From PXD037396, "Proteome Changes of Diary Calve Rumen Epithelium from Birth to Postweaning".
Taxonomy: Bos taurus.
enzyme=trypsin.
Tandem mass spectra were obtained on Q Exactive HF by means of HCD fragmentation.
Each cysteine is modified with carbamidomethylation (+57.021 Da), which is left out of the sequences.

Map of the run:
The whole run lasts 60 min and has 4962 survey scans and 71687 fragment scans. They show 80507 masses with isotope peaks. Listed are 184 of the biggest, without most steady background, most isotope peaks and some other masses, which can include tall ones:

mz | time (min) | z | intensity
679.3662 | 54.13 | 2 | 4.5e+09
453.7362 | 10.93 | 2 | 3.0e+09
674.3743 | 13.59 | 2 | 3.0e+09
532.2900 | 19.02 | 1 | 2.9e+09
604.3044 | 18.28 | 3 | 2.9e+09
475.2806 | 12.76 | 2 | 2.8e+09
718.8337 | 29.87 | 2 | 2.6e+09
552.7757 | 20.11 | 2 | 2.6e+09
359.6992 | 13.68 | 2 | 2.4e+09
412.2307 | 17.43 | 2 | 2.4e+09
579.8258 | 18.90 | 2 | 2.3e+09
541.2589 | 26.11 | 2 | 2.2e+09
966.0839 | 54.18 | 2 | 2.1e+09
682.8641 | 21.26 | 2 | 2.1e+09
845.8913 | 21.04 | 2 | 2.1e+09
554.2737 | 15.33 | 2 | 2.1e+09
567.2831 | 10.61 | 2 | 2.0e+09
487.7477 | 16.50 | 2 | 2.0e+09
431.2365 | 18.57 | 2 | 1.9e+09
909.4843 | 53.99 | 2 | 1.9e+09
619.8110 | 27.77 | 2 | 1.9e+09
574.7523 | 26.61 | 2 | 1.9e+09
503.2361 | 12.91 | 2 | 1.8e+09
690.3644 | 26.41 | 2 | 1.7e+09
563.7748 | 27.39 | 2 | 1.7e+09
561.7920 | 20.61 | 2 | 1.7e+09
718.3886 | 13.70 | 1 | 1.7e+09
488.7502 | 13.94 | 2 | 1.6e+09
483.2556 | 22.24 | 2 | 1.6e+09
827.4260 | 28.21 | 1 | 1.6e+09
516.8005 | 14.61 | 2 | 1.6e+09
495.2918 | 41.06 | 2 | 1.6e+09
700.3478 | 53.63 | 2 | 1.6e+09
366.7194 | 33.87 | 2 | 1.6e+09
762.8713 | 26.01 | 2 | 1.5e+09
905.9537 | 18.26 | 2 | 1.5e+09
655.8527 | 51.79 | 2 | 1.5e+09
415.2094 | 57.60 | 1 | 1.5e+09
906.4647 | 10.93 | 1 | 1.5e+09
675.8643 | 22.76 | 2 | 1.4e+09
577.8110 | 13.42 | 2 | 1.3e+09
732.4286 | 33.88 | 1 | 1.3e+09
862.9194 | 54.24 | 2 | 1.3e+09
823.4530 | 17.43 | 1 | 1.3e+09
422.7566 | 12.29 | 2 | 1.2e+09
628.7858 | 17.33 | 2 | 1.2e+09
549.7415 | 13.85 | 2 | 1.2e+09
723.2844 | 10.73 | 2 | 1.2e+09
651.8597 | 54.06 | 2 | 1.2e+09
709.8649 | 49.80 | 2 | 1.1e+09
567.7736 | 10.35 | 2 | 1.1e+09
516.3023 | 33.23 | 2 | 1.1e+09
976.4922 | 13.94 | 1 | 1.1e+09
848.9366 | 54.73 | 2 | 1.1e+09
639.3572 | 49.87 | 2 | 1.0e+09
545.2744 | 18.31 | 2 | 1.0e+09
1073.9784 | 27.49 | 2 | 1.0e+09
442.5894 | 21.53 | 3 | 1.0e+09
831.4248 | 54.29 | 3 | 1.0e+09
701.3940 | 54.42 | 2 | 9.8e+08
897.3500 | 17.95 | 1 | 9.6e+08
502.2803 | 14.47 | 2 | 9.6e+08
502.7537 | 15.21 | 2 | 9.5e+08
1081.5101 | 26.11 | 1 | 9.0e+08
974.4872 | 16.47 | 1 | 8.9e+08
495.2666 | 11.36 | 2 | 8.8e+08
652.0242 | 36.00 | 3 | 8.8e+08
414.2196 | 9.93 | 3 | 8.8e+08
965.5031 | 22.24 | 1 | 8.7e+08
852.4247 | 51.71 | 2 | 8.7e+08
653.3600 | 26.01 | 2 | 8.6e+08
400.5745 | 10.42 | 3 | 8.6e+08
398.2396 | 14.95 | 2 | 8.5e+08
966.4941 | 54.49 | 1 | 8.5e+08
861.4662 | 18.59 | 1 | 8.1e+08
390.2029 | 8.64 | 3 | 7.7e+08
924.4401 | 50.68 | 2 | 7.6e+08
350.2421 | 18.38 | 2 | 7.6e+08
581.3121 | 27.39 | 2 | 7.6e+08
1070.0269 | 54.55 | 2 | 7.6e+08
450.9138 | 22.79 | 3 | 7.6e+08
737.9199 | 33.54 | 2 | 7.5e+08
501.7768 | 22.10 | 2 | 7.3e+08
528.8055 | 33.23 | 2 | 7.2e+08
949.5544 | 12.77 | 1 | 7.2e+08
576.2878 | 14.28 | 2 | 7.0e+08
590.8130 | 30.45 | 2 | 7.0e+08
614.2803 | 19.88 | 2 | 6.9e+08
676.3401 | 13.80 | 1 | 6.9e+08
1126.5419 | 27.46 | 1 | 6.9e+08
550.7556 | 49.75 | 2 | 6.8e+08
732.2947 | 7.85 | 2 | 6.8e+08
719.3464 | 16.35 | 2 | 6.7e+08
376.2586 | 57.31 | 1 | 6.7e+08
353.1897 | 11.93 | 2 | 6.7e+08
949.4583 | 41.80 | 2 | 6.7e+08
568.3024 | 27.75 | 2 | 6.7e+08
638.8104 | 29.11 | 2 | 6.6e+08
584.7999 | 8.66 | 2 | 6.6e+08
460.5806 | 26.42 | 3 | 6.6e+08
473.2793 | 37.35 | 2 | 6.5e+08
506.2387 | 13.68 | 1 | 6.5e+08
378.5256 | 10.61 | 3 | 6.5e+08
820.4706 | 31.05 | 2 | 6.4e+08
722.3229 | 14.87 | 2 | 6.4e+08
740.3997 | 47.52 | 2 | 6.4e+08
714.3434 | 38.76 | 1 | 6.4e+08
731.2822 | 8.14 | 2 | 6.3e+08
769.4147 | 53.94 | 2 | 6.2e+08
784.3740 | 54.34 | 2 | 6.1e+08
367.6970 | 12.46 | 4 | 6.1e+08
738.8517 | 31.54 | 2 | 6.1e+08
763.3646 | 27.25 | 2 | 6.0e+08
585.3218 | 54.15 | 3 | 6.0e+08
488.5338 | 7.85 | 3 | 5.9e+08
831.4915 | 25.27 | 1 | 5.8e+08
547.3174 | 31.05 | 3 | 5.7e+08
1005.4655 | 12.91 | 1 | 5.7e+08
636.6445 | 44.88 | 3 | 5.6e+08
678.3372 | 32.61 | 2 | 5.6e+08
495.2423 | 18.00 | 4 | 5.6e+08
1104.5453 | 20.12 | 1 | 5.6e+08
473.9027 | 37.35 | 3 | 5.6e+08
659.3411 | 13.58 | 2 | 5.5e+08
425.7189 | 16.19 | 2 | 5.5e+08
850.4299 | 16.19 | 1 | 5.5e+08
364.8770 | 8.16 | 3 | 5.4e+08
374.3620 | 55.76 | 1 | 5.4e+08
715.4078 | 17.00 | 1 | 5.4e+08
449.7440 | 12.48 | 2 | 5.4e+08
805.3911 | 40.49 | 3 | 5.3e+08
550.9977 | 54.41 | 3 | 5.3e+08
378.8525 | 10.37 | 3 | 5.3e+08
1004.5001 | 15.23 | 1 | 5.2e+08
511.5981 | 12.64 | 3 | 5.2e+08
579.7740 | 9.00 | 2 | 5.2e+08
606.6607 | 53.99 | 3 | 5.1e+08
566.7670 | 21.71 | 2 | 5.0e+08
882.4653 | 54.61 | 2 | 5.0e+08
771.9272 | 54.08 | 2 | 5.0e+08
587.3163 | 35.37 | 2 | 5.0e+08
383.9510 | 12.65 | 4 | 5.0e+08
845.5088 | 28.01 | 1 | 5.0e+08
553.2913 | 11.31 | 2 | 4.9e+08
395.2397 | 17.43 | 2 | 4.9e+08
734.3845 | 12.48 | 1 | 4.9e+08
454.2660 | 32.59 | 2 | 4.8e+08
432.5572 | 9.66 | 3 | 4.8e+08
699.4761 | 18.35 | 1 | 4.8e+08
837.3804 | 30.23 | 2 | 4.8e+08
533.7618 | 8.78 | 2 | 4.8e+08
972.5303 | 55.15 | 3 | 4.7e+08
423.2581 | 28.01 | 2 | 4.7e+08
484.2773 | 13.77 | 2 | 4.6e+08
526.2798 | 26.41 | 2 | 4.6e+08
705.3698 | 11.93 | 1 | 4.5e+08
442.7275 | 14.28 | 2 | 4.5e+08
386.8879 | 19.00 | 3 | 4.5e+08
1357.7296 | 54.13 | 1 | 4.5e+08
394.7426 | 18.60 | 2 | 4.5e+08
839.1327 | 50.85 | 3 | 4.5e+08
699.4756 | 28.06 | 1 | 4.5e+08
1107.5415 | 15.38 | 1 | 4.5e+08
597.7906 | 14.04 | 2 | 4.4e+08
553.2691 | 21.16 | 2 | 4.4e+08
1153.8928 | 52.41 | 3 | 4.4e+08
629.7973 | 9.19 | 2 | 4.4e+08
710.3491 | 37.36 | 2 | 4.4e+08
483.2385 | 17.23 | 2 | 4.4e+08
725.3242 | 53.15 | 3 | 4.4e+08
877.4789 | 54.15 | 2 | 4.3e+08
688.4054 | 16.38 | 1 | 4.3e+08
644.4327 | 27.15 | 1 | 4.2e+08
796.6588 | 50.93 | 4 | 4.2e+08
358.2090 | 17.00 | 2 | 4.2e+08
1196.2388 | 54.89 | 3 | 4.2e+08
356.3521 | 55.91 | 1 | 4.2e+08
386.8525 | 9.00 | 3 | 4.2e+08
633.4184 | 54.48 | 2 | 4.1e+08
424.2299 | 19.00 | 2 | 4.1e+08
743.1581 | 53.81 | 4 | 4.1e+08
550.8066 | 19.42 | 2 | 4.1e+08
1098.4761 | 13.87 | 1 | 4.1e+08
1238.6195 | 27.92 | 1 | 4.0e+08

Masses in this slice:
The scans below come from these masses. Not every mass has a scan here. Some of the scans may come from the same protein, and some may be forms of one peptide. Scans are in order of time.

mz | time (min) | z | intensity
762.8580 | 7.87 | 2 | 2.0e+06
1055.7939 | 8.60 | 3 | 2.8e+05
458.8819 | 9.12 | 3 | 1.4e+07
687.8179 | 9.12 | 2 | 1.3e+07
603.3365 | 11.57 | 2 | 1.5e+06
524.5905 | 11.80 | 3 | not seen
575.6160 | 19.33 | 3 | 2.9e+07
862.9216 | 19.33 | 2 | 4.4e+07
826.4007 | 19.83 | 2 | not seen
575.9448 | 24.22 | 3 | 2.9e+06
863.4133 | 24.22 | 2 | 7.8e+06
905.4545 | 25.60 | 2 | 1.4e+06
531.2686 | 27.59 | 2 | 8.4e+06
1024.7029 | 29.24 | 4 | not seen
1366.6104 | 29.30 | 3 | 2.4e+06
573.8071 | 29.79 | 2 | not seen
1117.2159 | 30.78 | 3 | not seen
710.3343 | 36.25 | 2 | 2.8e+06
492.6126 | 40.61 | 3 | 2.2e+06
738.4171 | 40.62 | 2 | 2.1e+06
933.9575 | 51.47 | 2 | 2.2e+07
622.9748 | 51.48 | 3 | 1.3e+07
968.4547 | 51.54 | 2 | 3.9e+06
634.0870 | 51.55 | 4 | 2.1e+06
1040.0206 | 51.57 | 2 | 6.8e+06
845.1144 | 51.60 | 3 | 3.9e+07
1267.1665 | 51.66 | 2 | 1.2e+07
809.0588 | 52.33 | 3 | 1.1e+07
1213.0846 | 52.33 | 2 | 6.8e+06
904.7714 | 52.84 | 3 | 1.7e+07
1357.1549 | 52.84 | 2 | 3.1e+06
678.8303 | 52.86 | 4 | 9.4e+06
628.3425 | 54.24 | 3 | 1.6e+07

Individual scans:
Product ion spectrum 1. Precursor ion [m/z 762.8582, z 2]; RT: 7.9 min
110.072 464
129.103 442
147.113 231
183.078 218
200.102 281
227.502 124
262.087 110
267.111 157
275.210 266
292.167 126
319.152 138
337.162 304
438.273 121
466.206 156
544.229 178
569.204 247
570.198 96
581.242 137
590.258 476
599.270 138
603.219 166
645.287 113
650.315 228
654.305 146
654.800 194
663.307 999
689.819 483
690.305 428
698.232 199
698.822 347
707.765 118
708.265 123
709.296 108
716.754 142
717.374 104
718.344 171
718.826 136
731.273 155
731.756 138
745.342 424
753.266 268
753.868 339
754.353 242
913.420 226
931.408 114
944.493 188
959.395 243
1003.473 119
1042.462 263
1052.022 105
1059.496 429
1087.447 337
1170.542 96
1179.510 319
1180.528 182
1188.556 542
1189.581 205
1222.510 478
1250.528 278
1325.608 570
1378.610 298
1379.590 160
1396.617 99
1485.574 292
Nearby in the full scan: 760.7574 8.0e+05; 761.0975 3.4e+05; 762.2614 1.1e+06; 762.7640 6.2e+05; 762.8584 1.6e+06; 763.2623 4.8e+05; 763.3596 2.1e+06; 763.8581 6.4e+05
Proposed peptide: AQHEDQVEQYKK, carrying a sodium ion in place of a proton (+21.982 Da) at an undetermined site
How sure: very likely, 90%
From: Prelamin-A/C (LMNA, A0AAA9SIS5)
Annotated peaks: y10++ (663.307) | y10 (1325.608) | y9 (1188.556) | a10 (1222.510) | imm(H) (110.072) | y1-H2O (129.103) | y8 (1059.496) | b9 (1087.447) | b3 (337.162) | b11 (1378.610) | b2 (200.102) | b10 (1250.528) | y2 (275.210) | y8-NH3 (1042.462) | b8 (959.395) | precursor-NH3++ (754.353) | y1 (147.113) | b2-NH3 (183.078) | y10-NH3++ (654.800) | y7 (944.493) | b9++ (544.229) | y11-H2O++ (718.344) | int(HE) (267.111) | b4 (466.206) | y10-H2O++ (654.305) | b3-H2O (319.152) | b5 (581.242) | y11-NH3++ (718.826) | int(YK) (292.167) | y3 (438.273) | b6 (709.296) | y9-H2O (1170.542)

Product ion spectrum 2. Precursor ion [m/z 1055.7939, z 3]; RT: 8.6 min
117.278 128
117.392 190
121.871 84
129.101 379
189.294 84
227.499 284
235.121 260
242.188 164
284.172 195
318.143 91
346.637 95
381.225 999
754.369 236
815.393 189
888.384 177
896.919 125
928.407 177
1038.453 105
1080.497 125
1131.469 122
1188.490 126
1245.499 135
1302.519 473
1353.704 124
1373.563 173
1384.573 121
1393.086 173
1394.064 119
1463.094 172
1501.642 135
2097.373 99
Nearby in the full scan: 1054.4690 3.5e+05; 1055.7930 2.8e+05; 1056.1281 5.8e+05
Proposed peptide: LKTDNAGDQHGGGGGGGGGAGAAGGGGGENYDDPHK
How sure: very likely, 90%
From: Heterogeneous nuclear ribonucleoprotein L (HNRNPL, A0AAA9T365)
Annotated peaks: y3 (381.225) | y13 (1302.519) | y1-H2O (129.101) | int(PH) (235.121) | y2 (284.172) | b8 (815.393) | y7 (888.384) | y14 (1373.563) | b33++ (1393.086) | b2 (242.188) | y12 (1245.499) | y16 (1501.642) | y11 (1188.490) | b22++ (896.919) | b10 (1080.497) | y10 (1131.469) | b33-NH3++ (1384.573)

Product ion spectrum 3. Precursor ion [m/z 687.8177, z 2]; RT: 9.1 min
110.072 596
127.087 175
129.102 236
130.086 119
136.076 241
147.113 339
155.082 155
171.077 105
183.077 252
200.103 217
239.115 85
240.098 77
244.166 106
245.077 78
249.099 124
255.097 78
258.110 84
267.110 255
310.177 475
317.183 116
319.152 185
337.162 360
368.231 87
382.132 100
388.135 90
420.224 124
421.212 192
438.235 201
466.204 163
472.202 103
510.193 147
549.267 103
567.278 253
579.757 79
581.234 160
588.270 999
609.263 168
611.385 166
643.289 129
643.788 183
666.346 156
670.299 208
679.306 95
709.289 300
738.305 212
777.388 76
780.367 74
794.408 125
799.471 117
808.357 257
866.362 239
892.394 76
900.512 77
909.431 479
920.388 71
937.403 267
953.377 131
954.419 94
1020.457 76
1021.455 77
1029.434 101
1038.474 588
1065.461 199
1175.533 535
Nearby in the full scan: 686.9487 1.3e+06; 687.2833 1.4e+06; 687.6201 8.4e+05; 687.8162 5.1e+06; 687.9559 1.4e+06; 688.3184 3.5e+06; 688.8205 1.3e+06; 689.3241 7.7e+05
Against scan 1, the neutral mass is about 150.08 Da lighter. The peaks in common include that scan's b2, b3, b4, b5, b6 and y1. Shifted by that mass, divided by the ion's charge: scan 1's y7 to 794.408 (y6 here), y8 to 909.431 (y7 here), y9 to 1038.474 (y8 here), y10 to 1175.533 (y9 here), y10++ to 588.270 (y9++ here).
Proposed peptide: AQHEDQVEQYK
How sure: near certain, 99%
From: Prelamin-A/C (LMNA, A0AAA9SIS5)
Annotated peaks: y9++ (588.270) | imm(H) (110.072) | y8 (1038.474) | y9 (1175.533) | y7 (909.431) | y2 (310.177) | b3 (337.162) | y1 (147.113) | b6 (709.289) | b8 (937.403) | b7 (808.357) | int(HE) (267.110) | y4 (567.278) | b2-NH3 (183.077) | imm(Y) (136.076) | y1-H2O (129.102) | b2 (200.103) | y3 (438.235) | b9 (1065.461) | y3-NH3 (421.212) | b3-H2O (319.152) | y10-NH3++ (643.788) | b4 (466.204) | b5 (581.234) | y5 (666.346) | int(QHED) (510.193) | y10-H2O++ (643.289) | y6 (794.408) | y3-H2O (420.224) | int(HE-H2O) (249.099) | y1-NH3 (130.086) | y4-H2O (549.267) | int(EDQV) (472.202) | precursor-NH3++ (679.306) | int(HE-CO) (239.115) | int(EQ) (258.110) | y9-NH3++ (579.757) | int(ED) (245.077) | y8-NH3 (1021.455) | int(EQ-H2O) (240.098) | y8-H2O (1020.457) | a7 (780.367)

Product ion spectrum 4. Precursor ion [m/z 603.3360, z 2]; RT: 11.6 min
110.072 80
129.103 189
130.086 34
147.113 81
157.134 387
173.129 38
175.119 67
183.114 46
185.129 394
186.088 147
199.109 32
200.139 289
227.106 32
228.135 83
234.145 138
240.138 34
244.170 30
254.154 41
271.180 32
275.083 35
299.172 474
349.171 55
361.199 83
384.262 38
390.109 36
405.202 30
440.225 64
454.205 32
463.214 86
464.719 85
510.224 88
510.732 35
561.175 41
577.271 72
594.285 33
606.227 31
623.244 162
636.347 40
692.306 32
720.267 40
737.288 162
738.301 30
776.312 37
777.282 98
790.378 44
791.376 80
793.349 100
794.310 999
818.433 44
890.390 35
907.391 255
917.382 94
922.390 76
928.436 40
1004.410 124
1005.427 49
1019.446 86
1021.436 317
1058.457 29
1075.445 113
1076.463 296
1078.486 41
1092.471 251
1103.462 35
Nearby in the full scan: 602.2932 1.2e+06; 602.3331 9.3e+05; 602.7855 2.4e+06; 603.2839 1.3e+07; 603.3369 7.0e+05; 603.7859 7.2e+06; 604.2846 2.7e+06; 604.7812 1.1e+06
Proposed peptide: RAPDPVPSPAAK
How sure: very likely, 90%
From: Crystallin beta-gamma domain containing 1 (CRYBG1, A0A3Q1MCW7)
Annotated peaks: y2-H2O (200.139) | y1-H2O (129.103) | y1 (147.113) | b4 (440.225) | b6 (636.347) | y1-NH3 (130.086)
Apparently also in the isolation window: IANLGNCNDSK (2+), giving b2 (185.129) | y2 (234.145) | b3 (299.172) | y3 (349.171) | y4 (463.214) | y5 (623.244) | y6 (737.288) | y7 (794.310) | y8 (907.391) | y9 (1021.436) | y10 (1092.471)

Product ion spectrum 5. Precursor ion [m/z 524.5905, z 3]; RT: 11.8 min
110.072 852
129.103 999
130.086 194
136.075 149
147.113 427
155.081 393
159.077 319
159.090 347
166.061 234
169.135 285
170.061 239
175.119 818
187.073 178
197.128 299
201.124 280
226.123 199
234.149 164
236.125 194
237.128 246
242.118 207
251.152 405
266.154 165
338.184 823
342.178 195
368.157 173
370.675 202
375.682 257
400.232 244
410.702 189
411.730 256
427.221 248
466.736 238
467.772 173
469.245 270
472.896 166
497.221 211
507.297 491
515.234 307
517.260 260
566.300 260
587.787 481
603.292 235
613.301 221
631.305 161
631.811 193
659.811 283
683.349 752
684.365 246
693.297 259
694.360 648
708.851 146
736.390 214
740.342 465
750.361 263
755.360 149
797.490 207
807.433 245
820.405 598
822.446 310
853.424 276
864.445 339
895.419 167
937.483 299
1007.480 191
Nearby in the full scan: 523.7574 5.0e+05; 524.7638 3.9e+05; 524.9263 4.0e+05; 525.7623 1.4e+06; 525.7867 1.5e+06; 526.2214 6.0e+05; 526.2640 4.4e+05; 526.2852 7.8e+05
Proposed peptide: GVPGSPAGEHPADGAPR
How sure: near certain, 99%
From: Crystallin beta-gamma domain containing 1 (CRYBG1, A0A3Q1MCW7)
Annotated peaks: a2 (129.103) | imm(H) (110.072) | y1 (175.119) | y7 (683.349) | y8 (820.405) | y12++ (587.787) | y14++ (659.811) | b7 (566.300) | y4 (400.232) | y7++ (342.178) | y13++ 13C (631.811) | y8++ (410.702) | y13++ (631.305)

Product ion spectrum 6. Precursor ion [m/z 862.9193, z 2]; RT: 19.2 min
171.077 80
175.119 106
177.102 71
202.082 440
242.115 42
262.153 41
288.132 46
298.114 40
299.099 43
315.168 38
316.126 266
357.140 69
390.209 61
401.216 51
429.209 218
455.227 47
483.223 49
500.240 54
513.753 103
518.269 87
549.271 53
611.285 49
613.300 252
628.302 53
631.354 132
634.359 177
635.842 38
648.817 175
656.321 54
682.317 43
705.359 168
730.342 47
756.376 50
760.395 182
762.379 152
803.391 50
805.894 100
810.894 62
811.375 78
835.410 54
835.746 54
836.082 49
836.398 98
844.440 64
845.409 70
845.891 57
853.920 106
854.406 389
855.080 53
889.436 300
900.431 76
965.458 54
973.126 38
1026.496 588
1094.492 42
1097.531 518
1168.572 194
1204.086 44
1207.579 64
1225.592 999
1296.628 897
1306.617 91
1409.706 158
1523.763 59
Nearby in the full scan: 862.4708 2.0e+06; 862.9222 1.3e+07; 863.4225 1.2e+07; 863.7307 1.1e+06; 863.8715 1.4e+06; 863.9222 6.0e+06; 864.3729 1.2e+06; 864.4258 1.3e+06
Proposed peptide: NSNLAGAAHEELQQSR
How sure: near certain, 99%
From: Prelamin-A/C (LMNA, A0AAA9SIS5)
Annotated peaks: y11 (1225.592) | y12 (1296.628) | y8 (1026.496) | y9 (1097.531) | b2 (202.082) | precursor-NH3++ (854.406) | y7 (889.436) | b3 (316.126) | y11++ (613.300) | b4 (429.209) | y10 (1168.572) | y6 (760.395) | y12++ (648.817) | y13++ (705.359) | y13 (1409.706) | y14++ (762.379) | y5 (631.354) | precursor-H2O++ (853.920) | y1 (175.119) | y8++ (513.753) | y15++ (805.894) | b9 (836.398) | y4 (518.269) | b12 (1207.579) | y3 (390.209) | y14 (1523.763) | b5 (500.240) | b10 (965.458) | y9++ (549.271) | b7 (628.302) | a4 (401.216) | b10++ (483.223) | b7-NH3 (611.285) | a3 (288.132) | b8-NH3 (682.317) | b3-NH3 (299.099) | b11 (1094.492) | y2 (262.153) | b3-H2O (298.114) | int(SNL) (315.168)

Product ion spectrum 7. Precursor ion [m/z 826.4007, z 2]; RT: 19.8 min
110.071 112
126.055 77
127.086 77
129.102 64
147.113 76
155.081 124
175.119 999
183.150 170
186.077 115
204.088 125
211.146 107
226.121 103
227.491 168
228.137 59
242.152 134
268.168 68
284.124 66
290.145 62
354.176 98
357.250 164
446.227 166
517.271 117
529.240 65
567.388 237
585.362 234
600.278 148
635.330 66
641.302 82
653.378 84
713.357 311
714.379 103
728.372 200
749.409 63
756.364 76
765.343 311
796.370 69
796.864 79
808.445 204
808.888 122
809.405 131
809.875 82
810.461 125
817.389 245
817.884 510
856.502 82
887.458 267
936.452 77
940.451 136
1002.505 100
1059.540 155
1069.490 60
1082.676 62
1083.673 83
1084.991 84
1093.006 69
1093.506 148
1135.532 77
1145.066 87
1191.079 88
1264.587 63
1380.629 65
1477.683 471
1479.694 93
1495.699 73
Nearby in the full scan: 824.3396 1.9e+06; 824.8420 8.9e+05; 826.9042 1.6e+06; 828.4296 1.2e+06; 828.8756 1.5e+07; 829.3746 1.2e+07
Proposed peptide: LQEKEDLQELNDR, carrying a sodium ion in place of a proton (+21.982 Da) at an undetermined site
How sure: very likely, 90%
From: Prelamin-A/C (LMNA, A0AAA9SIS5)
Annotated peaks: y1 (175.119) | precursor-NH3++ (817.884) | b12 (1477.683) | b6 (765.343) | y7 (887.458) | precursor-H2O++ (817.389) | b2 (242.152) | y4 (517.271) | y10++ (641.302) | b9 (1135.532) | y6-H2O (756.364) | y10-NH3 (1264.587) | y2 (290.145)

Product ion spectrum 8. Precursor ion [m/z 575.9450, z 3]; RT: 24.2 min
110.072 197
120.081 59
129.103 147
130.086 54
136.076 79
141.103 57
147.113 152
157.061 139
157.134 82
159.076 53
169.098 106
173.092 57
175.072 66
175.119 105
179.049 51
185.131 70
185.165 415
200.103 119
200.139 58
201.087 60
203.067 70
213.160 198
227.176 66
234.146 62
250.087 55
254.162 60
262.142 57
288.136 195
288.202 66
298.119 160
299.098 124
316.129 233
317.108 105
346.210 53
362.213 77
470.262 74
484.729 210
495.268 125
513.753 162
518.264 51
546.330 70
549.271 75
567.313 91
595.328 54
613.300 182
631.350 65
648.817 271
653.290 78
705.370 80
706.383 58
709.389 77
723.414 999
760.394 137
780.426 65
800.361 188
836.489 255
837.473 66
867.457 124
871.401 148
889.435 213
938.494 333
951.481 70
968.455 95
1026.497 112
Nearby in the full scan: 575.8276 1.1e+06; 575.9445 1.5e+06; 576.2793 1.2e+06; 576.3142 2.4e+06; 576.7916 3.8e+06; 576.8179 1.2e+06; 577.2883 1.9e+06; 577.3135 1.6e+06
Compared with scan 6, this peptide measures about 0.99 Da heavier. Recurring here: that scan's y6, y7, y8, y8++, y9++, y11++, y12++ and y13++. Shifted by that mass: scan 6's b2 to 203.067, b3 to 317.108.
Proposed peptide: N(+0.98)SNLAGAAHEELQQSR
How sure: very likely, 90%
Could also be: NSN(+0.98)LAGAAHEELQQSR - long shot, 5%
From: Prelamin-A/C (LMNA, A0AAA9SIS5)
Annotated peaks, taking the likeliest candidate: y12++ (648.817) | y7 (889.435) | imm(H) (110.072) | y11++ (613.300) | y8++ (513.753) | y6 (760.394) | b3-H2O (299.098) | int(AGA) (200.103) | y8 (1026.497) | y1 (175.119) | b3 (317.108) | y13++ (705.370) | y9++ (549.271) | b2 (203.067) | a2 (175.072) | y5 (631.350) | y4 (518.264)

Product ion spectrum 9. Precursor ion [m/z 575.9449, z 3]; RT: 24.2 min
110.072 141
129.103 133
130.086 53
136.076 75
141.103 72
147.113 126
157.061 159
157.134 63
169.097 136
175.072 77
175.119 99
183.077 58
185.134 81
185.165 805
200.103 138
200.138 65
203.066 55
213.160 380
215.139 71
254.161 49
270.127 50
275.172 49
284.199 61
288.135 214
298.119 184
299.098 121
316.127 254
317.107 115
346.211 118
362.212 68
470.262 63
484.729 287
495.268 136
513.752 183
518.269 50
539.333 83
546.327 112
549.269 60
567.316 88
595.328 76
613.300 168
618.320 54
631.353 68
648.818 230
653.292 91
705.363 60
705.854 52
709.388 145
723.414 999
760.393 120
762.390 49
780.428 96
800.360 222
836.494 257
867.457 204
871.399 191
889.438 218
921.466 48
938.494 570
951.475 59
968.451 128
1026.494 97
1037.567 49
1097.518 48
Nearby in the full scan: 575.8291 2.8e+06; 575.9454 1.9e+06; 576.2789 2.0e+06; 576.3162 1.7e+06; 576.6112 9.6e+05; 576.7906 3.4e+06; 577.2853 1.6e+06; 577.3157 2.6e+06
The same precursor as scan 8 and at about the same time. The peaks in common include that scan's y6, y7, y8, y8++, y9++, y11++, y12++ and y13++.
Proposed peptide: N(+0.98)SNLAGAAHEELQQSR
How sure: very likely, 90%
From: Prelamin-A/C (LMNA, A0AAA9SIS5)
Annotated peaks: y12++ (648.818) | y7 (889.438) | y8++ (513.752) | y11++ (613.300) | imm(H) (110.072) | int(AGA) (200.103) | b3-H2O (299.098) | y6 (760.393) | b3 (317.107) | y1 (175.119) | y8 (1026.494) | a2 (175.072) | y5 (631.353) | y9++ (549.269) | y13++ (705.363) | b2 (203.066) | y4 (518.269) | y14++ (762.390)

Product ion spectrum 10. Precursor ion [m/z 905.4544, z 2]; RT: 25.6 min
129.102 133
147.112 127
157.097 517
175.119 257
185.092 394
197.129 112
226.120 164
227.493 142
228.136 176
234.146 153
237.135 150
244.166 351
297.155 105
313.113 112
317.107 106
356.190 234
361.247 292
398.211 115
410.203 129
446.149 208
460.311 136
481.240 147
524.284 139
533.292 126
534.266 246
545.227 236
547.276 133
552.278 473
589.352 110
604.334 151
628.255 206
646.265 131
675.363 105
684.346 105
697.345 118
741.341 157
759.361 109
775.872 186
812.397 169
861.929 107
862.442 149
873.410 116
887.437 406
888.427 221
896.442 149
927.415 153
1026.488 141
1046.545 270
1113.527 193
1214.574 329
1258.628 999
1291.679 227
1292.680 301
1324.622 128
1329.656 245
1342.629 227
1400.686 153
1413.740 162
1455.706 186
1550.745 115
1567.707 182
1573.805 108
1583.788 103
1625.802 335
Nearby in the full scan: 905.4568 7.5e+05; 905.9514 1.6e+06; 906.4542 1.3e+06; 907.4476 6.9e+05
Proposed peptide: SPPQAAPN(+0.98)GGVASAAGLESK
How sure: near certain, 98%
From: Crystallin beta-gamma domain containing 1 (CRYBG1, A0A3Q1MCW7)
Annotated peaks: y14 (1258.628) | a2 (157.097) | b6 (552.278) | b2 (185.092) | y18 (1625.802) | y12 (1046.545) | b6-H2O (534.266) | y15 (1329.656) | int(GVA) (228.136) | y16 (1400.686) | y2 (234.146) | y6 (604.334) | precursor-H2O++ (896.442) | b5 (481.240) | a6 (524.284) | y1-H2O (129.102) | b4 (410.203) | y1 (147.112) | y5 (533.292) | y19++ (861.929) | int(PQA) (297.155) | y7 (675.363)

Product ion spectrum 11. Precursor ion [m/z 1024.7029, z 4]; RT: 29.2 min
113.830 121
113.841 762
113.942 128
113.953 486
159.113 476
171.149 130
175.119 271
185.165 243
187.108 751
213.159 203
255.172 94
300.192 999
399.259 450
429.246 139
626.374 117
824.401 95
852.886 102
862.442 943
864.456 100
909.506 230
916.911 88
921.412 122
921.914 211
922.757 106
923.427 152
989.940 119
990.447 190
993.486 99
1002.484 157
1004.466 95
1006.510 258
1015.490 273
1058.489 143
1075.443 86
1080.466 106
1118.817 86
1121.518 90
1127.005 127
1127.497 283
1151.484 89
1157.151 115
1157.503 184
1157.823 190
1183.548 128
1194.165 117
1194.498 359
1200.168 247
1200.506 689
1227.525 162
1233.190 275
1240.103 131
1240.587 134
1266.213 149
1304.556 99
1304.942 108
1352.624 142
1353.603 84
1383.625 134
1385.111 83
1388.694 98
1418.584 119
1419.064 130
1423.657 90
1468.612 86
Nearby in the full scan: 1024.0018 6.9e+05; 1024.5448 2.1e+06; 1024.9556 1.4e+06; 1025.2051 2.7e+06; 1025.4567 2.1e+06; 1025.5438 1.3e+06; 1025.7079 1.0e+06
Proposed peptide: SVIVVEDDNDEDGDDLLHHHHGSHAGSSSGDPAEYNLR
How sure: near certain, 99%
From: Prelamin-A/C (LMNA, A0AAA9SIS5)
Annotated peaks: b3 (300.192) | y7 (862.442) | b2 (187.108) | y33+++ 13C (1200.506) | a2 (159.113) | b4 (399.259) | y21++ 13C (1127.497) | y34+++ (1233.190) | y1 (175.119) | y33+++ (1200.168) | int(VI-CO) (185.165) | y18++ 13C (921.914) | int(VI) (213.159) | y19++ 13C (990.447) | y35+++ (1266.213) | y20++ (1058.489) | y13 (1352.624) | y26++ (1383.625) | y23++ (1240.103) | y22++ (1183.548) | y21++ (1127.005) | y18++ (921.412) | y19++ (989.940) | y32+++ (1157.151) | y26+++ (922.757) | y30+++ (1080.466) | y17++ (852.886) | y10 (1121.518) | y14 (1423.657) | y31+++ (1118.817)

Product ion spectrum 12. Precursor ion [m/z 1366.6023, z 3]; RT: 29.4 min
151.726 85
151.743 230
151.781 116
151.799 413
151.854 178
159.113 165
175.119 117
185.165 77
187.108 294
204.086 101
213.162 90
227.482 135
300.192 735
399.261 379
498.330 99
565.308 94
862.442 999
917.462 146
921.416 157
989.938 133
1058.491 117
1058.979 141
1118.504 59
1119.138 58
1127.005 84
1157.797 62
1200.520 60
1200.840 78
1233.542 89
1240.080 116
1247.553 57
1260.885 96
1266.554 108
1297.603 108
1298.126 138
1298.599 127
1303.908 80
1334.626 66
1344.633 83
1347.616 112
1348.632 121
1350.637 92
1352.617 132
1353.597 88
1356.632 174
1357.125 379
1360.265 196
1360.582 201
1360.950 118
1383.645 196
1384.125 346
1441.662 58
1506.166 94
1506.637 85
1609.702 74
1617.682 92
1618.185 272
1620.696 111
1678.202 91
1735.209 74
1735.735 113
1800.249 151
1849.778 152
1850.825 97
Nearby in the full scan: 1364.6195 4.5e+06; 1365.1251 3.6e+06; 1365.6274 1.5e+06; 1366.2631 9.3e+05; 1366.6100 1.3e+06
Proposed peptide: SVIVVEDDN(+0.98)DEDGDDLLHHHHGSHAGSSSGDPAEYNLR via the M+1 peak
How sure: very likely, 90%
From: Prelamin-A/C (LMNA, A0AAA9SIS5)
Annotated peaks: y7 (862.442) | b3 (300.192) | b4 (399.261) | b2 (187.108) | b31++ (1618.185) | precursor-NH3+++ (1360.582) | y26++ (1383.645) | precursor-H2O+++ (1360.265) | a2 (159.113) | y18++ (921.416) | y34++ (1849.778) | y33++ (1800.249) | y19++ (989.938) | y13 (1352.617) | y1 (175.119) | y20++ (1058.491) | y23++ (1240.080) | y32++ (1735.735) | y30++ (1620.696) | y24++ (1297.603) | b5 (498.330) | y4 (565.308) | y31++ (1678.202) | int(VI) (213.162) | y21++ (1127.005) | int(VI-CO) (185.165) | y21-NH3++ (1118.504)

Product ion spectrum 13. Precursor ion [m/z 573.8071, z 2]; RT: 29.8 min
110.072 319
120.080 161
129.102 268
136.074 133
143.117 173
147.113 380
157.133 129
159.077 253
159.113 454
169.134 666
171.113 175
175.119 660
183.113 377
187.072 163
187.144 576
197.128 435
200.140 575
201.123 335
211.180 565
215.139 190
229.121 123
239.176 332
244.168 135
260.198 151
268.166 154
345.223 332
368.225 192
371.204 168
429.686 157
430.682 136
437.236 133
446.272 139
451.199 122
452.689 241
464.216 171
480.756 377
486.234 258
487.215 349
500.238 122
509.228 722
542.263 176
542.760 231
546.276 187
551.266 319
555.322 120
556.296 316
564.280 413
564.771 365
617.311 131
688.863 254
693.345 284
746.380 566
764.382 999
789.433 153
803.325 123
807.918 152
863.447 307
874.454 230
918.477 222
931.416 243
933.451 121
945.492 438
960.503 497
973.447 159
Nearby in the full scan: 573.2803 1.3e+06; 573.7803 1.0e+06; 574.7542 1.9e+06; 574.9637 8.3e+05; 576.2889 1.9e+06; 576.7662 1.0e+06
Proposed peptide: SVPVAFSHFR
How sure: near certain, 99%
From: N-alpha-acetyltransferase 40 (NAA40, F6REB9)
Annotated peaks: y6 (764.382) | y1 (175.119) | y6-H2O (746.380) | y8 (960.503) | a2 (159.113) | y8++ (480.756) | imm(H) (110.072) | y7 (863.447) | y5 (693.345) | y4 (546.276) | imm(F) (120.080) | int(PVA) (268.166)

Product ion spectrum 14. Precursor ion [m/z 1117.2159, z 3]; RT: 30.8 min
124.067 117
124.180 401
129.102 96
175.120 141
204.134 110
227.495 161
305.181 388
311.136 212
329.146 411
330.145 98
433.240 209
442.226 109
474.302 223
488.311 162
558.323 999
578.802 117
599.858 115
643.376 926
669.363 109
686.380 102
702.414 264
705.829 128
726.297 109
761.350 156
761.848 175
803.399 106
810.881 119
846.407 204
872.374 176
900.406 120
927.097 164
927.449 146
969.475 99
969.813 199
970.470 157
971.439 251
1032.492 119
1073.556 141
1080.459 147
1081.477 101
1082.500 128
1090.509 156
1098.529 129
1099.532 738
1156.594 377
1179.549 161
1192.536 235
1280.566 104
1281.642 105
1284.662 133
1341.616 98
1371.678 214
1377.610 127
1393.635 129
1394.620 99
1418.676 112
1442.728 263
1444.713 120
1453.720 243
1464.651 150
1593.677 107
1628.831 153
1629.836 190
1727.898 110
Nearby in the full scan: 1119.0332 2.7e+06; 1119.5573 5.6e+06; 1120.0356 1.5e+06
Proposed peptide: EAQLPSCHNNELQVVSVASGAPQKEEVQGNK via the M+2 peak
How sure: very likely, 90%
From: Crystallin beta-gamma domain containing 1 (CRYBG1, A0A3Q1MCW7)
Annotated peaks: b3 (329.146) | y10 (1156.594) | y14 (1442.728) | y27++ (1453.720) | y13 (1371.678) | b3-H2O (311.136) | y16 13C (1629.836) | b13++ 13C (761.848) | b13++ (761.350) | y16 (1628.831) | y12 (1284.662) | b12 (1393.635) | y27-H2O++ (1444.713) | b19++ (1032.492) | b14++ (810.881) | y10++ (578.802) | y17 (1727.898) | b4 (442.226) | y7 (803.399) | y24++ (1281.642) | y1-H2O (129.102)

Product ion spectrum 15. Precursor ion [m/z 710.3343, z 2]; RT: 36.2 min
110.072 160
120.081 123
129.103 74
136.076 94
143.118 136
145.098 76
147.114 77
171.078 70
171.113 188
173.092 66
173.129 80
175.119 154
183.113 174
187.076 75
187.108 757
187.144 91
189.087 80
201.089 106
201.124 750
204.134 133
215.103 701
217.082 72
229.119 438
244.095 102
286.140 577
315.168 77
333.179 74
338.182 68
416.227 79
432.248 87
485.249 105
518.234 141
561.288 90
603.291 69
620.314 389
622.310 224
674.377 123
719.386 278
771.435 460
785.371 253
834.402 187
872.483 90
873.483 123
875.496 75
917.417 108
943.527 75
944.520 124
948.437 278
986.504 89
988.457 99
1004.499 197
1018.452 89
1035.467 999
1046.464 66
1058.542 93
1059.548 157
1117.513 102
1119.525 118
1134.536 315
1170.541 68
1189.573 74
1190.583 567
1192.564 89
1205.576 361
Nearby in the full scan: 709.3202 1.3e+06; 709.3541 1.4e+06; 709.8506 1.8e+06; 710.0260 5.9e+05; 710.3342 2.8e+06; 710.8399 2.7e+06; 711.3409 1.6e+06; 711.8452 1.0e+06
Proposed peptide: DVAVSYYHFYR
How sure: near certain, 99%
From: Sulfotransferase 1A1 (SULT1A1, P50227)
Annotated peaks: y7 (1035.467) | a2 (187.108) | b2 (215.103) | b3 (286.140) | y9 (1205.576) | y8 (1134.536) | y6 (948.437) | y5 (785.371) | y4 (622.310) | int(VA) (171.113) | imm(H) (110.072) | y1 (175.119) | y7++ (518.234) | int(VA-CO) (143.118) | imm(F) (120.081) | b8-H2O (917.417) | y3 (485.249) | y8-NH3 (1117.513) | imm(Y) (136.076) | y9++ (603.291) | y2 (338.182)
Apparently also in the isolation window: EVADGLCLEVEGK (2+), giving y1 (147.114) | y2 (204.134) | b2 (229.119) | y3 (333.179) | y4 (432.248) | y5 (561.288) | y6 (674.377) | y7 (834.402)

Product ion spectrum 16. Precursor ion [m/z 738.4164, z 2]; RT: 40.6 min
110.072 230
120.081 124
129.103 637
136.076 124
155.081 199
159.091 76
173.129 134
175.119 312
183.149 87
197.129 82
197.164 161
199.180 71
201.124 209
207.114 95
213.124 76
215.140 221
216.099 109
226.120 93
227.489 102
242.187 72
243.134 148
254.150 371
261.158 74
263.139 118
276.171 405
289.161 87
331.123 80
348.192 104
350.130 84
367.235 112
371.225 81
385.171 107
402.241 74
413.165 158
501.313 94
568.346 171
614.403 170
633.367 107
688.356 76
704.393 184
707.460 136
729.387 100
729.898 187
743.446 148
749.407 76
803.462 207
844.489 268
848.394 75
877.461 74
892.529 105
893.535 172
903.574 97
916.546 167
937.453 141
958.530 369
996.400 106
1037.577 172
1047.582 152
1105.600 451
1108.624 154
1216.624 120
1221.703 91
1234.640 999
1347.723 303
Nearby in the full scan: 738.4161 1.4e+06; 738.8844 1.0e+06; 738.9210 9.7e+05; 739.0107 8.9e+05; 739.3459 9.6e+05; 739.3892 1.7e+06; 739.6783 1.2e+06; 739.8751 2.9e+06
Proposed peptide: KIEFNTEIVNLR
How sure: near certain, 99%
From: Crystallin beta-gamma domain containing 1 (CRYBG1, A0A3Q1MCW7)
Annotated peaks: y10 (1234.640) | y9 (1105.600) | y8 (958.530) | y1 (175.119) | y11 (1347.723) | y7 (844.489) | precursor-NH3++ (729.898) | y5 (614.403) | y6 (743.446) | imm(F) (120.081) | y10-H2O (1216.624) | y4 (501.313) | b3 (371.225) | y3 (402.241) | b2 (242.187)
Apparently also in the isolation window: QSDVMIVAGTLTNK (2+), giving b2 (216.099) | y2 (261.158) | b3 (331.123) | y7 (704.393) | y8 (803.462) | y9 (916.546) | y10 (1047.582)

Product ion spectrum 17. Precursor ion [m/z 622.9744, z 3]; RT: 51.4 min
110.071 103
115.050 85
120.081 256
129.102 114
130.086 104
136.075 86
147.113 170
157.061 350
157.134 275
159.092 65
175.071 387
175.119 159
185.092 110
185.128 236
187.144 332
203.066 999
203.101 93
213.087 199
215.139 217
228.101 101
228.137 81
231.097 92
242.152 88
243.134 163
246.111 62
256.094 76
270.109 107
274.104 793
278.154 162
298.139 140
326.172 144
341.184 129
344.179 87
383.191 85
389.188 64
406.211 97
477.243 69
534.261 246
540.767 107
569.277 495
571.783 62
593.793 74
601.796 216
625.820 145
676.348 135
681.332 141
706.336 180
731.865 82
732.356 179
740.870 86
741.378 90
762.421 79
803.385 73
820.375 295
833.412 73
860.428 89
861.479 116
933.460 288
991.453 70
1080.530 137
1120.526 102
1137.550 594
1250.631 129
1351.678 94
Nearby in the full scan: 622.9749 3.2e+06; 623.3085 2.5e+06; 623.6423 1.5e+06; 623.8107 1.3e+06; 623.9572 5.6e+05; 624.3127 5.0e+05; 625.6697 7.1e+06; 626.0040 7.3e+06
Proposed peptide: SDALETLGFLNHYQMK
How sure: near certain, 99%
From: Heterogeneous nuclear ribonucleoprotein L (HNRNPL, A0AAA9T365)
Annotated peaks: b2 (203.066) | b3 (274.104) | y9 (1137.550) | y4 (569.277) | a2 (175.071) | int(TL-CO) (187.144) | y6 (820.375) | y7 (933.460) | int(AL-CO) (157.134) | imm(F) (120.081) | int(AL) (185.128) | int(TL) (215.139) | int(ET-H2O) (213.087) | y5 (706.336) | y12-NH3++ (732.356) | y1 (147.113) | int(LE) (243.134) | y2 (278.154) | y10++ (625.820) | int(LET-H2O) (326.172) | y8 (1080.530) | y11++ (676.348) | y10 (1250.631) | y1-H2O (129.102) | y8++ (540.767) | y1-NH3 (130.086) | imm(H) (110.071) | y9-NH3 (1120.526) | y3 (406.211) | y11 (1351.678) | int(ET-CO) (203.101) | int(ET) (231.097) | y12++ 13C (741.378) | int(LET) (344.179) | y12++ (740.870) | imm(Y) (136.075) | y12-H2O++ (731.865) | b3-H2O (256.094) | y3-NH3 (389.188) | a3 (246.111)

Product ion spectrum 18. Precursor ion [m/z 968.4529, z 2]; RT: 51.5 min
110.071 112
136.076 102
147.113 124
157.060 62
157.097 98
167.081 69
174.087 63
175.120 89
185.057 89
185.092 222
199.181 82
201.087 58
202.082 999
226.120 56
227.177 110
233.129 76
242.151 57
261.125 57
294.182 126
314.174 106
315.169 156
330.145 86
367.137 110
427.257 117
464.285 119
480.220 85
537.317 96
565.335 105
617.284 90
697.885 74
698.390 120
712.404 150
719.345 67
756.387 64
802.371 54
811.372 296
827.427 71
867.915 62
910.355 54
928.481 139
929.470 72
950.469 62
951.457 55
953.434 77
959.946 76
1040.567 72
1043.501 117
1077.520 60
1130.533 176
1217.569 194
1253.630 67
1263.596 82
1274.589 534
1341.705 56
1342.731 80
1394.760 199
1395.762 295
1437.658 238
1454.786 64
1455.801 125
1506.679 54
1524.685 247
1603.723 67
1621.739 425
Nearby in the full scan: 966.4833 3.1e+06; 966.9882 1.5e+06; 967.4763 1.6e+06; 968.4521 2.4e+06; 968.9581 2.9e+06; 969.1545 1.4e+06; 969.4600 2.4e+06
Proposed peptide: SNLPSYGSSDTDFTGLFK
How sure: near certain, 99%
From: Crystallin beta-gamma domain containing 1 (CRYBG1, A0A3Q1MCW7)
Annotated peaks: b2 (202.082) | y12 (1274.589) | y15 (1621.739) | y15++ (811.372) | y14 (1524.685) | y13 (1437.658) | int(PS) (185.092) | y11 (1217.569) | y10 (1130.533) | b3 (315.169) | y6 (712.404) | y8 (928.481) | y2 (294.182) | y1 (147.113) | y4 (464.285) | y9 (1043.501) | y5 (565.335) | imm(Y) (136.076) | int(PS-CO) (157.097) | b2-NH3 (185.057) | precursor-NH3++ (959.946) | y7 (827.427) | int(PS-H2O) (167.081) | b7 (719.345) | y15-H2O (1603.723) | a2 (174.087) | y16++ (867.915) | y14-H2O (1506.679) | y15-H2O++ (802.371)

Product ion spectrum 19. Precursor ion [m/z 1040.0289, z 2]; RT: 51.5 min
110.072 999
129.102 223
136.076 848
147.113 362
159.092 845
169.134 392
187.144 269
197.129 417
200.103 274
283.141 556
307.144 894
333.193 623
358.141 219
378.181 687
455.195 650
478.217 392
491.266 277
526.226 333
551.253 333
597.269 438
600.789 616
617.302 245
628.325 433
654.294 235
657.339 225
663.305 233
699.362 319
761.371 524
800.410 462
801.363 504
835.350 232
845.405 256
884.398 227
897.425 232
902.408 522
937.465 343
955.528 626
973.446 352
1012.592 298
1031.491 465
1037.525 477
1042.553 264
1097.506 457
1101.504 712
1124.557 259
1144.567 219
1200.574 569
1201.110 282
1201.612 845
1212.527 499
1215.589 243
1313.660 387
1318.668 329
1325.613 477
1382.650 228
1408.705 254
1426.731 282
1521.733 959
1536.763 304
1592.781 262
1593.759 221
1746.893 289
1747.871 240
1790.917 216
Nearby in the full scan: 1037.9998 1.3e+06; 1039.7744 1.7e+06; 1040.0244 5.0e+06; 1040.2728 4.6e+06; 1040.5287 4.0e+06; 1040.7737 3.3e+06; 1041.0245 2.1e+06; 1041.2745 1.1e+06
Proposed peptide: TIWAAGAGATHSPPTDLVWK
How sure: likely, 65%
From: Prelamin-A/C (LMNA, A0AAA9SIS5), if the peptide is right
Annotated peaks: imm(H) (110.072) | imm(W) (159.092) | y8 (955.528) | y2 (333.193) | b11 (1037.525) | b2-H2O (197.129) | y1 (147.113) | b14 (1318.668) | y15 (1536.763) | b18 (1746.893) | int(AAG) (200.103) | a2 (187.144) | y9 (1042.553) | b12 (1124.557) | y13 (1408.705) | y1-H2O (129.102)

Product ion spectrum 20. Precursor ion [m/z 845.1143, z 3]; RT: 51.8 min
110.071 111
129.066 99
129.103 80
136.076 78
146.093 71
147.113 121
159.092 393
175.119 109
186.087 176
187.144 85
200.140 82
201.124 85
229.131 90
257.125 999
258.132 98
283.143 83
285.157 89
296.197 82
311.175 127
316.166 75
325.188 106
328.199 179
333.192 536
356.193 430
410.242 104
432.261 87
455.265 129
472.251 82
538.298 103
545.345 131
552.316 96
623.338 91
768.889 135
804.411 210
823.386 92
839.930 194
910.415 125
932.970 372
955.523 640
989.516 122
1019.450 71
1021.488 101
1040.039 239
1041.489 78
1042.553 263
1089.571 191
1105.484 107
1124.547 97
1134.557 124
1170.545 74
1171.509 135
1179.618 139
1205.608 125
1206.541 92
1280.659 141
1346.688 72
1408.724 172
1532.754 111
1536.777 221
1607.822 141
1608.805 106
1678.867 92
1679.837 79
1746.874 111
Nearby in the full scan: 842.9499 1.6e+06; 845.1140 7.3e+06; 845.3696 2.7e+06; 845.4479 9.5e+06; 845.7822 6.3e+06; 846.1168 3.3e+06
Proposed peptide: AGQVVTIWAAGAGATHSPPTDLVWK
How sure: near certain, 99%
From: Prelamin-A/C (LMNA, A0AAA9SIS5)
Annotated peaks: b3 (257.125) | y8 (955.523) | y2 (333.192) | b4 (356.193) | imm(W) (159.092) | y18++ (932.970) | y9 (1042.553) | y20++ (1040.039) | y15 (1536.777) | y16++ (804.411) | y17++ (839.930) | y21++ (1089.571) | a4 (328.199) | int(GQ) (186.087) | y13 (1408.724) | y11 (1280.659) | y16 (1607.822) | y10 (1179.618) | y15++ (768.889) | y4 (545.345) | b5 (455.265) | y19++ (989.516) | y1 (147.113) | imm(H) (110.071) | b6-H2O (538.298) | b2 (129.066) | y17 (1678.867) | int(PPTDLV) (623.338) | a3 (229.131) | int(GQV) (285.157) | y3 (432.261) | int(VT) (201.124) | y1-H2O (129.103) | y2-NH3 (316.166)

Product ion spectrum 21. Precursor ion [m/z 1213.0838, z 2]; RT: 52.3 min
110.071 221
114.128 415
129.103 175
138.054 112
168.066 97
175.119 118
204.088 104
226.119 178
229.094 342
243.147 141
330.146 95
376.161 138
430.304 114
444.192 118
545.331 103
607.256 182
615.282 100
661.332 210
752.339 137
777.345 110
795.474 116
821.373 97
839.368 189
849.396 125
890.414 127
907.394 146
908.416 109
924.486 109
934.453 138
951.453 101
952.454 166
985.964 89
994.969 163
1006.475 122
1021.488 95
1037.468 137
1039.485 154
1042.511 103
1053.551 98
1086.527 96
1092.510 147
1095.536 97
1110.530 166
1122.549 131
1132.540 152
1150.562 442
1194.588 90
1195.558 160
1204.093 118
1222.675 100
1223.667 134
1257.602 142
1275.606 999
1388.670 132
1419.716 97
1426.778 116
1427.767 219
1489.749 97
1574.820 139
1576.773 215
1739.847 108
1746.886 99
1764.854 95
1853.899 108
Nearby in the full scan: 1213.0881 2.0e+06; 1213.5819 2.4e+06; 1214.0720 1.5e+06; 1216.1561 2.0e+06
Proposed peptide: KNPMTNYSTIPTAVMDHSISAF
How sure: near certain, 99%
From: Sulfotransferase 1A1 (SULT1A1, P50227)
Annotated peaks: y12 (1275.606) | b10 (1150.562) | imm(H) (110.071) | y15 (1576.773) | y6 (661.332) | int(PMTNY) (607.256) | b2-NH3 (226.119) | b18++ (994.969) | b10-H2O (1132.540) | y8 (907.394) | y12-H2O (1257.602) | b2 (243.147) | b9 (1037.468) | y13 (1388.670) | b7 (849.396) | y9 (1006.475) | int(NPMT) (444.192) | precursor-H2O++ (1204.093) | y17 (1853.899) | y16 (1739.847) | b19-H2O++ (1042.511) | b17++ (951.453) | int(PTAVMD) (615.282) | y14 (1489.749) | b13 (1419.716) | b20-NH3++ (1086.527) | b16 (1764.854) | b18-H2O++ (985.964)

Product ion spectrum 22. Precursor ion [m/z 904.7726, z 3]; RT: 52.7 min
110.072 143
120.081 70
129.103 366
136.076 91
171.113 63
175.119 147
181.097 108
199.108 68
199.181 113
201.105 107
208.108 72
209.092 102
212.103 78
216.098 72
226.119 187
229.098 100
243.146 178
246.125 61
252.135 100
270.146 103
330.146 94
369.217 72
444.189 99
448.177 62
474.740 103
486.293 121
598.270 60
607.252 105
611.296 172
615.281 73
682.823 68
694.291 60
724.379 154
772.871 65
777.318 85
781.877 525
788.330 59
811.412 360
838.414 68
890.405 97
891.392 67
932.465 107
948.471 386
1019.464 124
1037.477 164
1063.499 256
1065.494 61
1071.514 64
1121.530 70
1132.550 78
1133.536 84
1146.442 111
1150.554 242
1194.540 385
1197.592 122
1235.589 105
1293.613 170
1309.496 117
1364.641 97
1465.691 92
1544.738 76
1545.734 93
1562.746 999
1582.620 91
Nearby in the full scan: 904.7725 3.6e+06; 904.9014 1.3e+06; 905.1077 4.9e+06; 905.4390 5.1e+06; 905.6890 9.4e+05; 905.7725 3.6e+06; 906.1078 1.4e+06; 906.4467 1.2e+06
Compared with scan 21, this peptide measures about 287.14 Da heavier. Recurring here: scan 21's b2, b9 and b10. Shifted by that mass: that scan's y6 to 948.471 (y8 here), y8 to 1194.540 (y10 here), y9 to 1293.613 (y11 here), y12 to 1562.746 (y14 here).
Proposed peptide: KNPMTNYSTIPTAVMDHSISAFMR
How sure: near certain, 99%
From: Sulfotransferase 1A1 (SULT1A1, P50227)
Annotated peaks: y14 (1562.746) | y14++ (781.877) | y8 (948.471) | y10 (1194.540) | y7 (811.412) | y9 (1063.499) | b10 (1150.554) | b2-NH3 (226.119) | b2 (243.146) | y5 (611.296) | y11 (1293.613) | b9 (1037.477) | y6 (724.379) | y1 (175.119) | imm(H) (110.072) | b9-H2O (1019.464) | int(PT-H2O) (181.097) | y17++ (932.465) | int(PM-CO) (201.105) | int(PMTNY) (607.252) | y22++ (1235.589) | y8++ (474.740) | int(PTA) (270.146) | int(PM) (229.098) | int(PTA-H2O) (252.135) | int(NPMT) (444.189) | y12 (1364.641) | int(PMT) (330.146) | y14-NH3 (1545.734) | y13 (1465.691) | imm(Y) (136.076) | b10-NH3 (1133.536) | b10-H2O (1132.550) | int(NP) (212.103) | y14-H2O (1544.738) | int(PTAVMD) (615.281) | int(TN) (216.098) | y20++ (1121.530) | imm(F) (120.081) | y12++ (682.823) | int(PT) (199.108) | y15++ (838.414) | y14-H2O++ (772.871) | int(AV) (171.113) | int(PMTNYS) (694.291)

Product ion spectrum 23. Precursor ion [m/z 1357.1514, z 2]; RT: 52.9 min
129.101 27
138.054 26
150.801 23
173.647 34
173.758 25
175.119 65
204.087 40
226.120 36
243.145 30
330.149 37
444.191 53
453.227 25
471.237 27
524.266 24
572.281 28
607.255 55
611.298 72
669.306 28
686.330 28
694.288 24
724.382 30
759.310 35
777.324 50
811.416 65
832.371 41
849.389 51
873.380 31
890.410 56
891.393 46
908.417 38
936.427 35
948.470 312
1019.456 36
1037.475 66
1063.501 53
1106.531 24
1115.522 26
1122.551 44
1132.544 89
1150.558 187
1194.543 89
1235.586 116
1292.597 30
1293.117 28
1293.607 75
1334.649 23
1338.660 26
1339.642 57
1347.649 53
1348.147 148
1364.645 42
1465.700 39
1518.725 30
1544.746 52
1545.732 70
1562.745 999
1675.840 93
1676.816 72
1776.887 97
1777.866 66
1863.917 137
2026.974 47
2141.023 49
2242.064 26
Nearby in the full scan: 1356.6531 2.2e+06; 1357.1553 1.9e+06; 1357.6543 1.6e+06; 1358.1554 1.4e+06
Proposed peptide: KNPMTNYSTIPTAVMDHSISAFMR via the M+1 peak
How sure: near certain, 99%
From: Sulfotransferase 1A1 (SULT1A1, P50227)
Annotated peaks: y14 (1562.745) | y8 (948.470) | b10 (1150.558) | precursor-NH3++ (1348.147) | y17 (1863.917) | y22++ (1235.586) | y16 (1776.887) | y15 (1675.840) | y10 (1194.543) | b10-H2O (1132.544) | y11 (1293.607) | y5 (611.298) | y14-NH3 (1545.732) | b9 (1037.475) | y1 (175.119) | y7 (811.416) | int(PMTNY) (607.255) | precursor-H2O++ (1347.649) | int(NPMT) (444.191) | y9 (1063.501) | y14-H2O (1544.746) | b7 (849.389) | y19 (2141.023) | y18 (2026.974) | y12 (1364.645) | b7-NH3 (832.371) | y13 (1465.700) | int(PMT) (330.149) | b9-H2O (1019.456) | b2-NH3 (226.120) | b8 (936.427) | y6 (724.382) | y23++ (1292.597) | b2 (243.145) | b6-NH3 (669.306) | b5 (572.281) | b6 (686.330) | b4 (471.237) | y20 (2242.064) | y3 (453.227) | y4 (524.266) | int(PMTNYS) (694.288)

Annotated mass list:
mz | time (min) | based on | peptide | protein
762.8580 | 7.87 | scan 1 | AQHEDQVEQYKK, carrying a sodium ion in place of a proton (+21.982 Da) at an undetermined site | LMNA
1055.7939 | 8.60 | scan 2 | LKTDNAGDQHGGGGGGGGGAGAAGGGGGENYDDPHK | HNRNPL
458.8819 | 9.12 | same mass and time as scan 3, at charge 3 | AQHEDQVEQYK | LMNA
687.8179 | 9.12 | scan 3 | AQHEDQVEQYK | LMNA
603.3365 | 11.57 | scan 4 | RAPDPVPSPAAK | CRYBG1
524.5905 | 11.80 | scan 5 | GVPGSPAGEHPADGAPR | CRYBG1
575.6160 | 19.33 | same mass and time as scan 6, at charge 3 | NSNLAGAAHEELQQSR | LMNA
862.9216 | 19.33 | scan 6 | NSNLAGAAHEELQQSR | LMNA
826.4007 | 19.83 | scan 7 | LQEKEDLQELNDR + a sodium ion in place of a proton (+21.982 Da) (site open) | LMNA
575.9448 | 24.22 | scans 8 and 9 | N(+0.98)SNLAGAAHEELQQSR | LMNA
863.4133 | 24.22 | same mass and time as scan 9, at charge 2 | N(+0.98)SNLAGAAHEELQQSR | LMNA
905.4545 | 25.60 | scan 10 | SPPQAAPN(+0.98)GGVASAAGLESK | CRYBG1
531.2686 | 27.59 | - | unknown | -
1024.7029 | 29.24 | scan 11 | SVIVVEDDNDEDGDDLLHHHHGSHAGSSSGDPAEYNLR | LMNA
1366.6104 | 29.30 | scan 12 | SVIVVEDDN(+0.98)DEDGDDLLHHHHGSHAGSSSGDPAEYNLR via the M+1 peak | LMNA
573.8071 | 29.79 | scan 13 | SVPVAFSHFR | NAA40
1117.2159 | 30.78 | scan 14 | EAQLPSCHNNELQVVSVASGAPQKEEVQGNK via the M+2 peak | CRYBG1
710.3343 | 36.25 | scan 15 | DVAVSYYHFYR | SULT1A1
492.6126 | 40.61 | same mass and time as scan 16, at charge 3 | KIEFNTEIVNLR | CRYBG1
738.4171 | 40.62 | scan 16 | KIEFNTEIVNLR | CRYBG1
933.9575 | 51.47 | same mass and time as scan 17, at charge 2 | SDALETLGFLNHYQMK | HNRNPL
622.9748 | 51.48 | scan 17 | SDALETLGFLNHYQMK | HNRNPL
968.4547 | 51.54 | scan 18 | SNLPSYGSSDTDFTGLFK | CRYBG1
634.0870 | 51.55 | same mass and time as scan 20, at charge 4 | AGQVVTIWAAGAGATHSPPTDLVWK | LMNA
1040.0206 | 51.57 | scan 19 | TIWAAGAGATHSPPTDLVWK (uncertain) | LMNA, if the peptide is right
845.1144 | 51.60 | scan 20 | AGQVVTIWAAGAGATHSPPTDLVWK | LMNA
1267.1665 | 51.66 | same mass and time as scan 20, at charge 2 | AGQVVTIWAAGAGATHSPPTDLVWK | LMNA
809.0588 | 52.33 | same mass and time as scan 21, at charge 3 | KNPMTNYSTIPTAVMDHSISAF | SULT1A1
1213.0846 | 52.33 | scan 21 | KNPMTNYSTIPTAVMDHSISAF | SULT1A1
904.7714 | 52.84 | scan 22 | KNPMTNYSTIPTAVMDHSISAFMR | SULT1A1
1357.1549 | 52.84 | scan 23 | KNPMTNYSTIPTAVMDHSISAFMR via the M+1 peak | SULT1A1
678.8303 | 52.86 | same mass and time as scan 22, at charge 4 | KNPMTNYSTIPTAVMDHSISAFMR | SULT1A1
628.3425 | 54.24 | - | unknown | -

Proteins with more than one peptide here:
- Scans 1, 3, 6, 7, 8, 9, 11, 12 and 20: 6 peptides of Prelamin-A/C (LMNA, A0AAA9SIS5). These scans cover residues 29-41, 250-261, 281-296, 491-515 and 546-583 of its 716 residues. Scan 19 may belong here too.
- Scans 2 and 17: 2 peptides of Heterogeneous nuclear ribonucleoprotein L (HNRNPL, A0AAA9T365). These scans cover residues 61-96 and 589-604 of its 625 residues.
- Scans 4, 5, 10, 14, 16 and 18: 6 peptides of Crystallin beta-gamma domain containing 1 (CRYBG1, A0A3Q1MCW7). These scans cover residues 293-309, 467-486, 543-554, 968-998, 1367-1384 and 1913-1924 of its 2118 residues.
- Scans 15, 21, 22 and 23: 3 peptides of Sulfotransferase 1A1 (SULT1A1, P50227). These scans cover residues 134-144 and 234-257 of its 295 residues.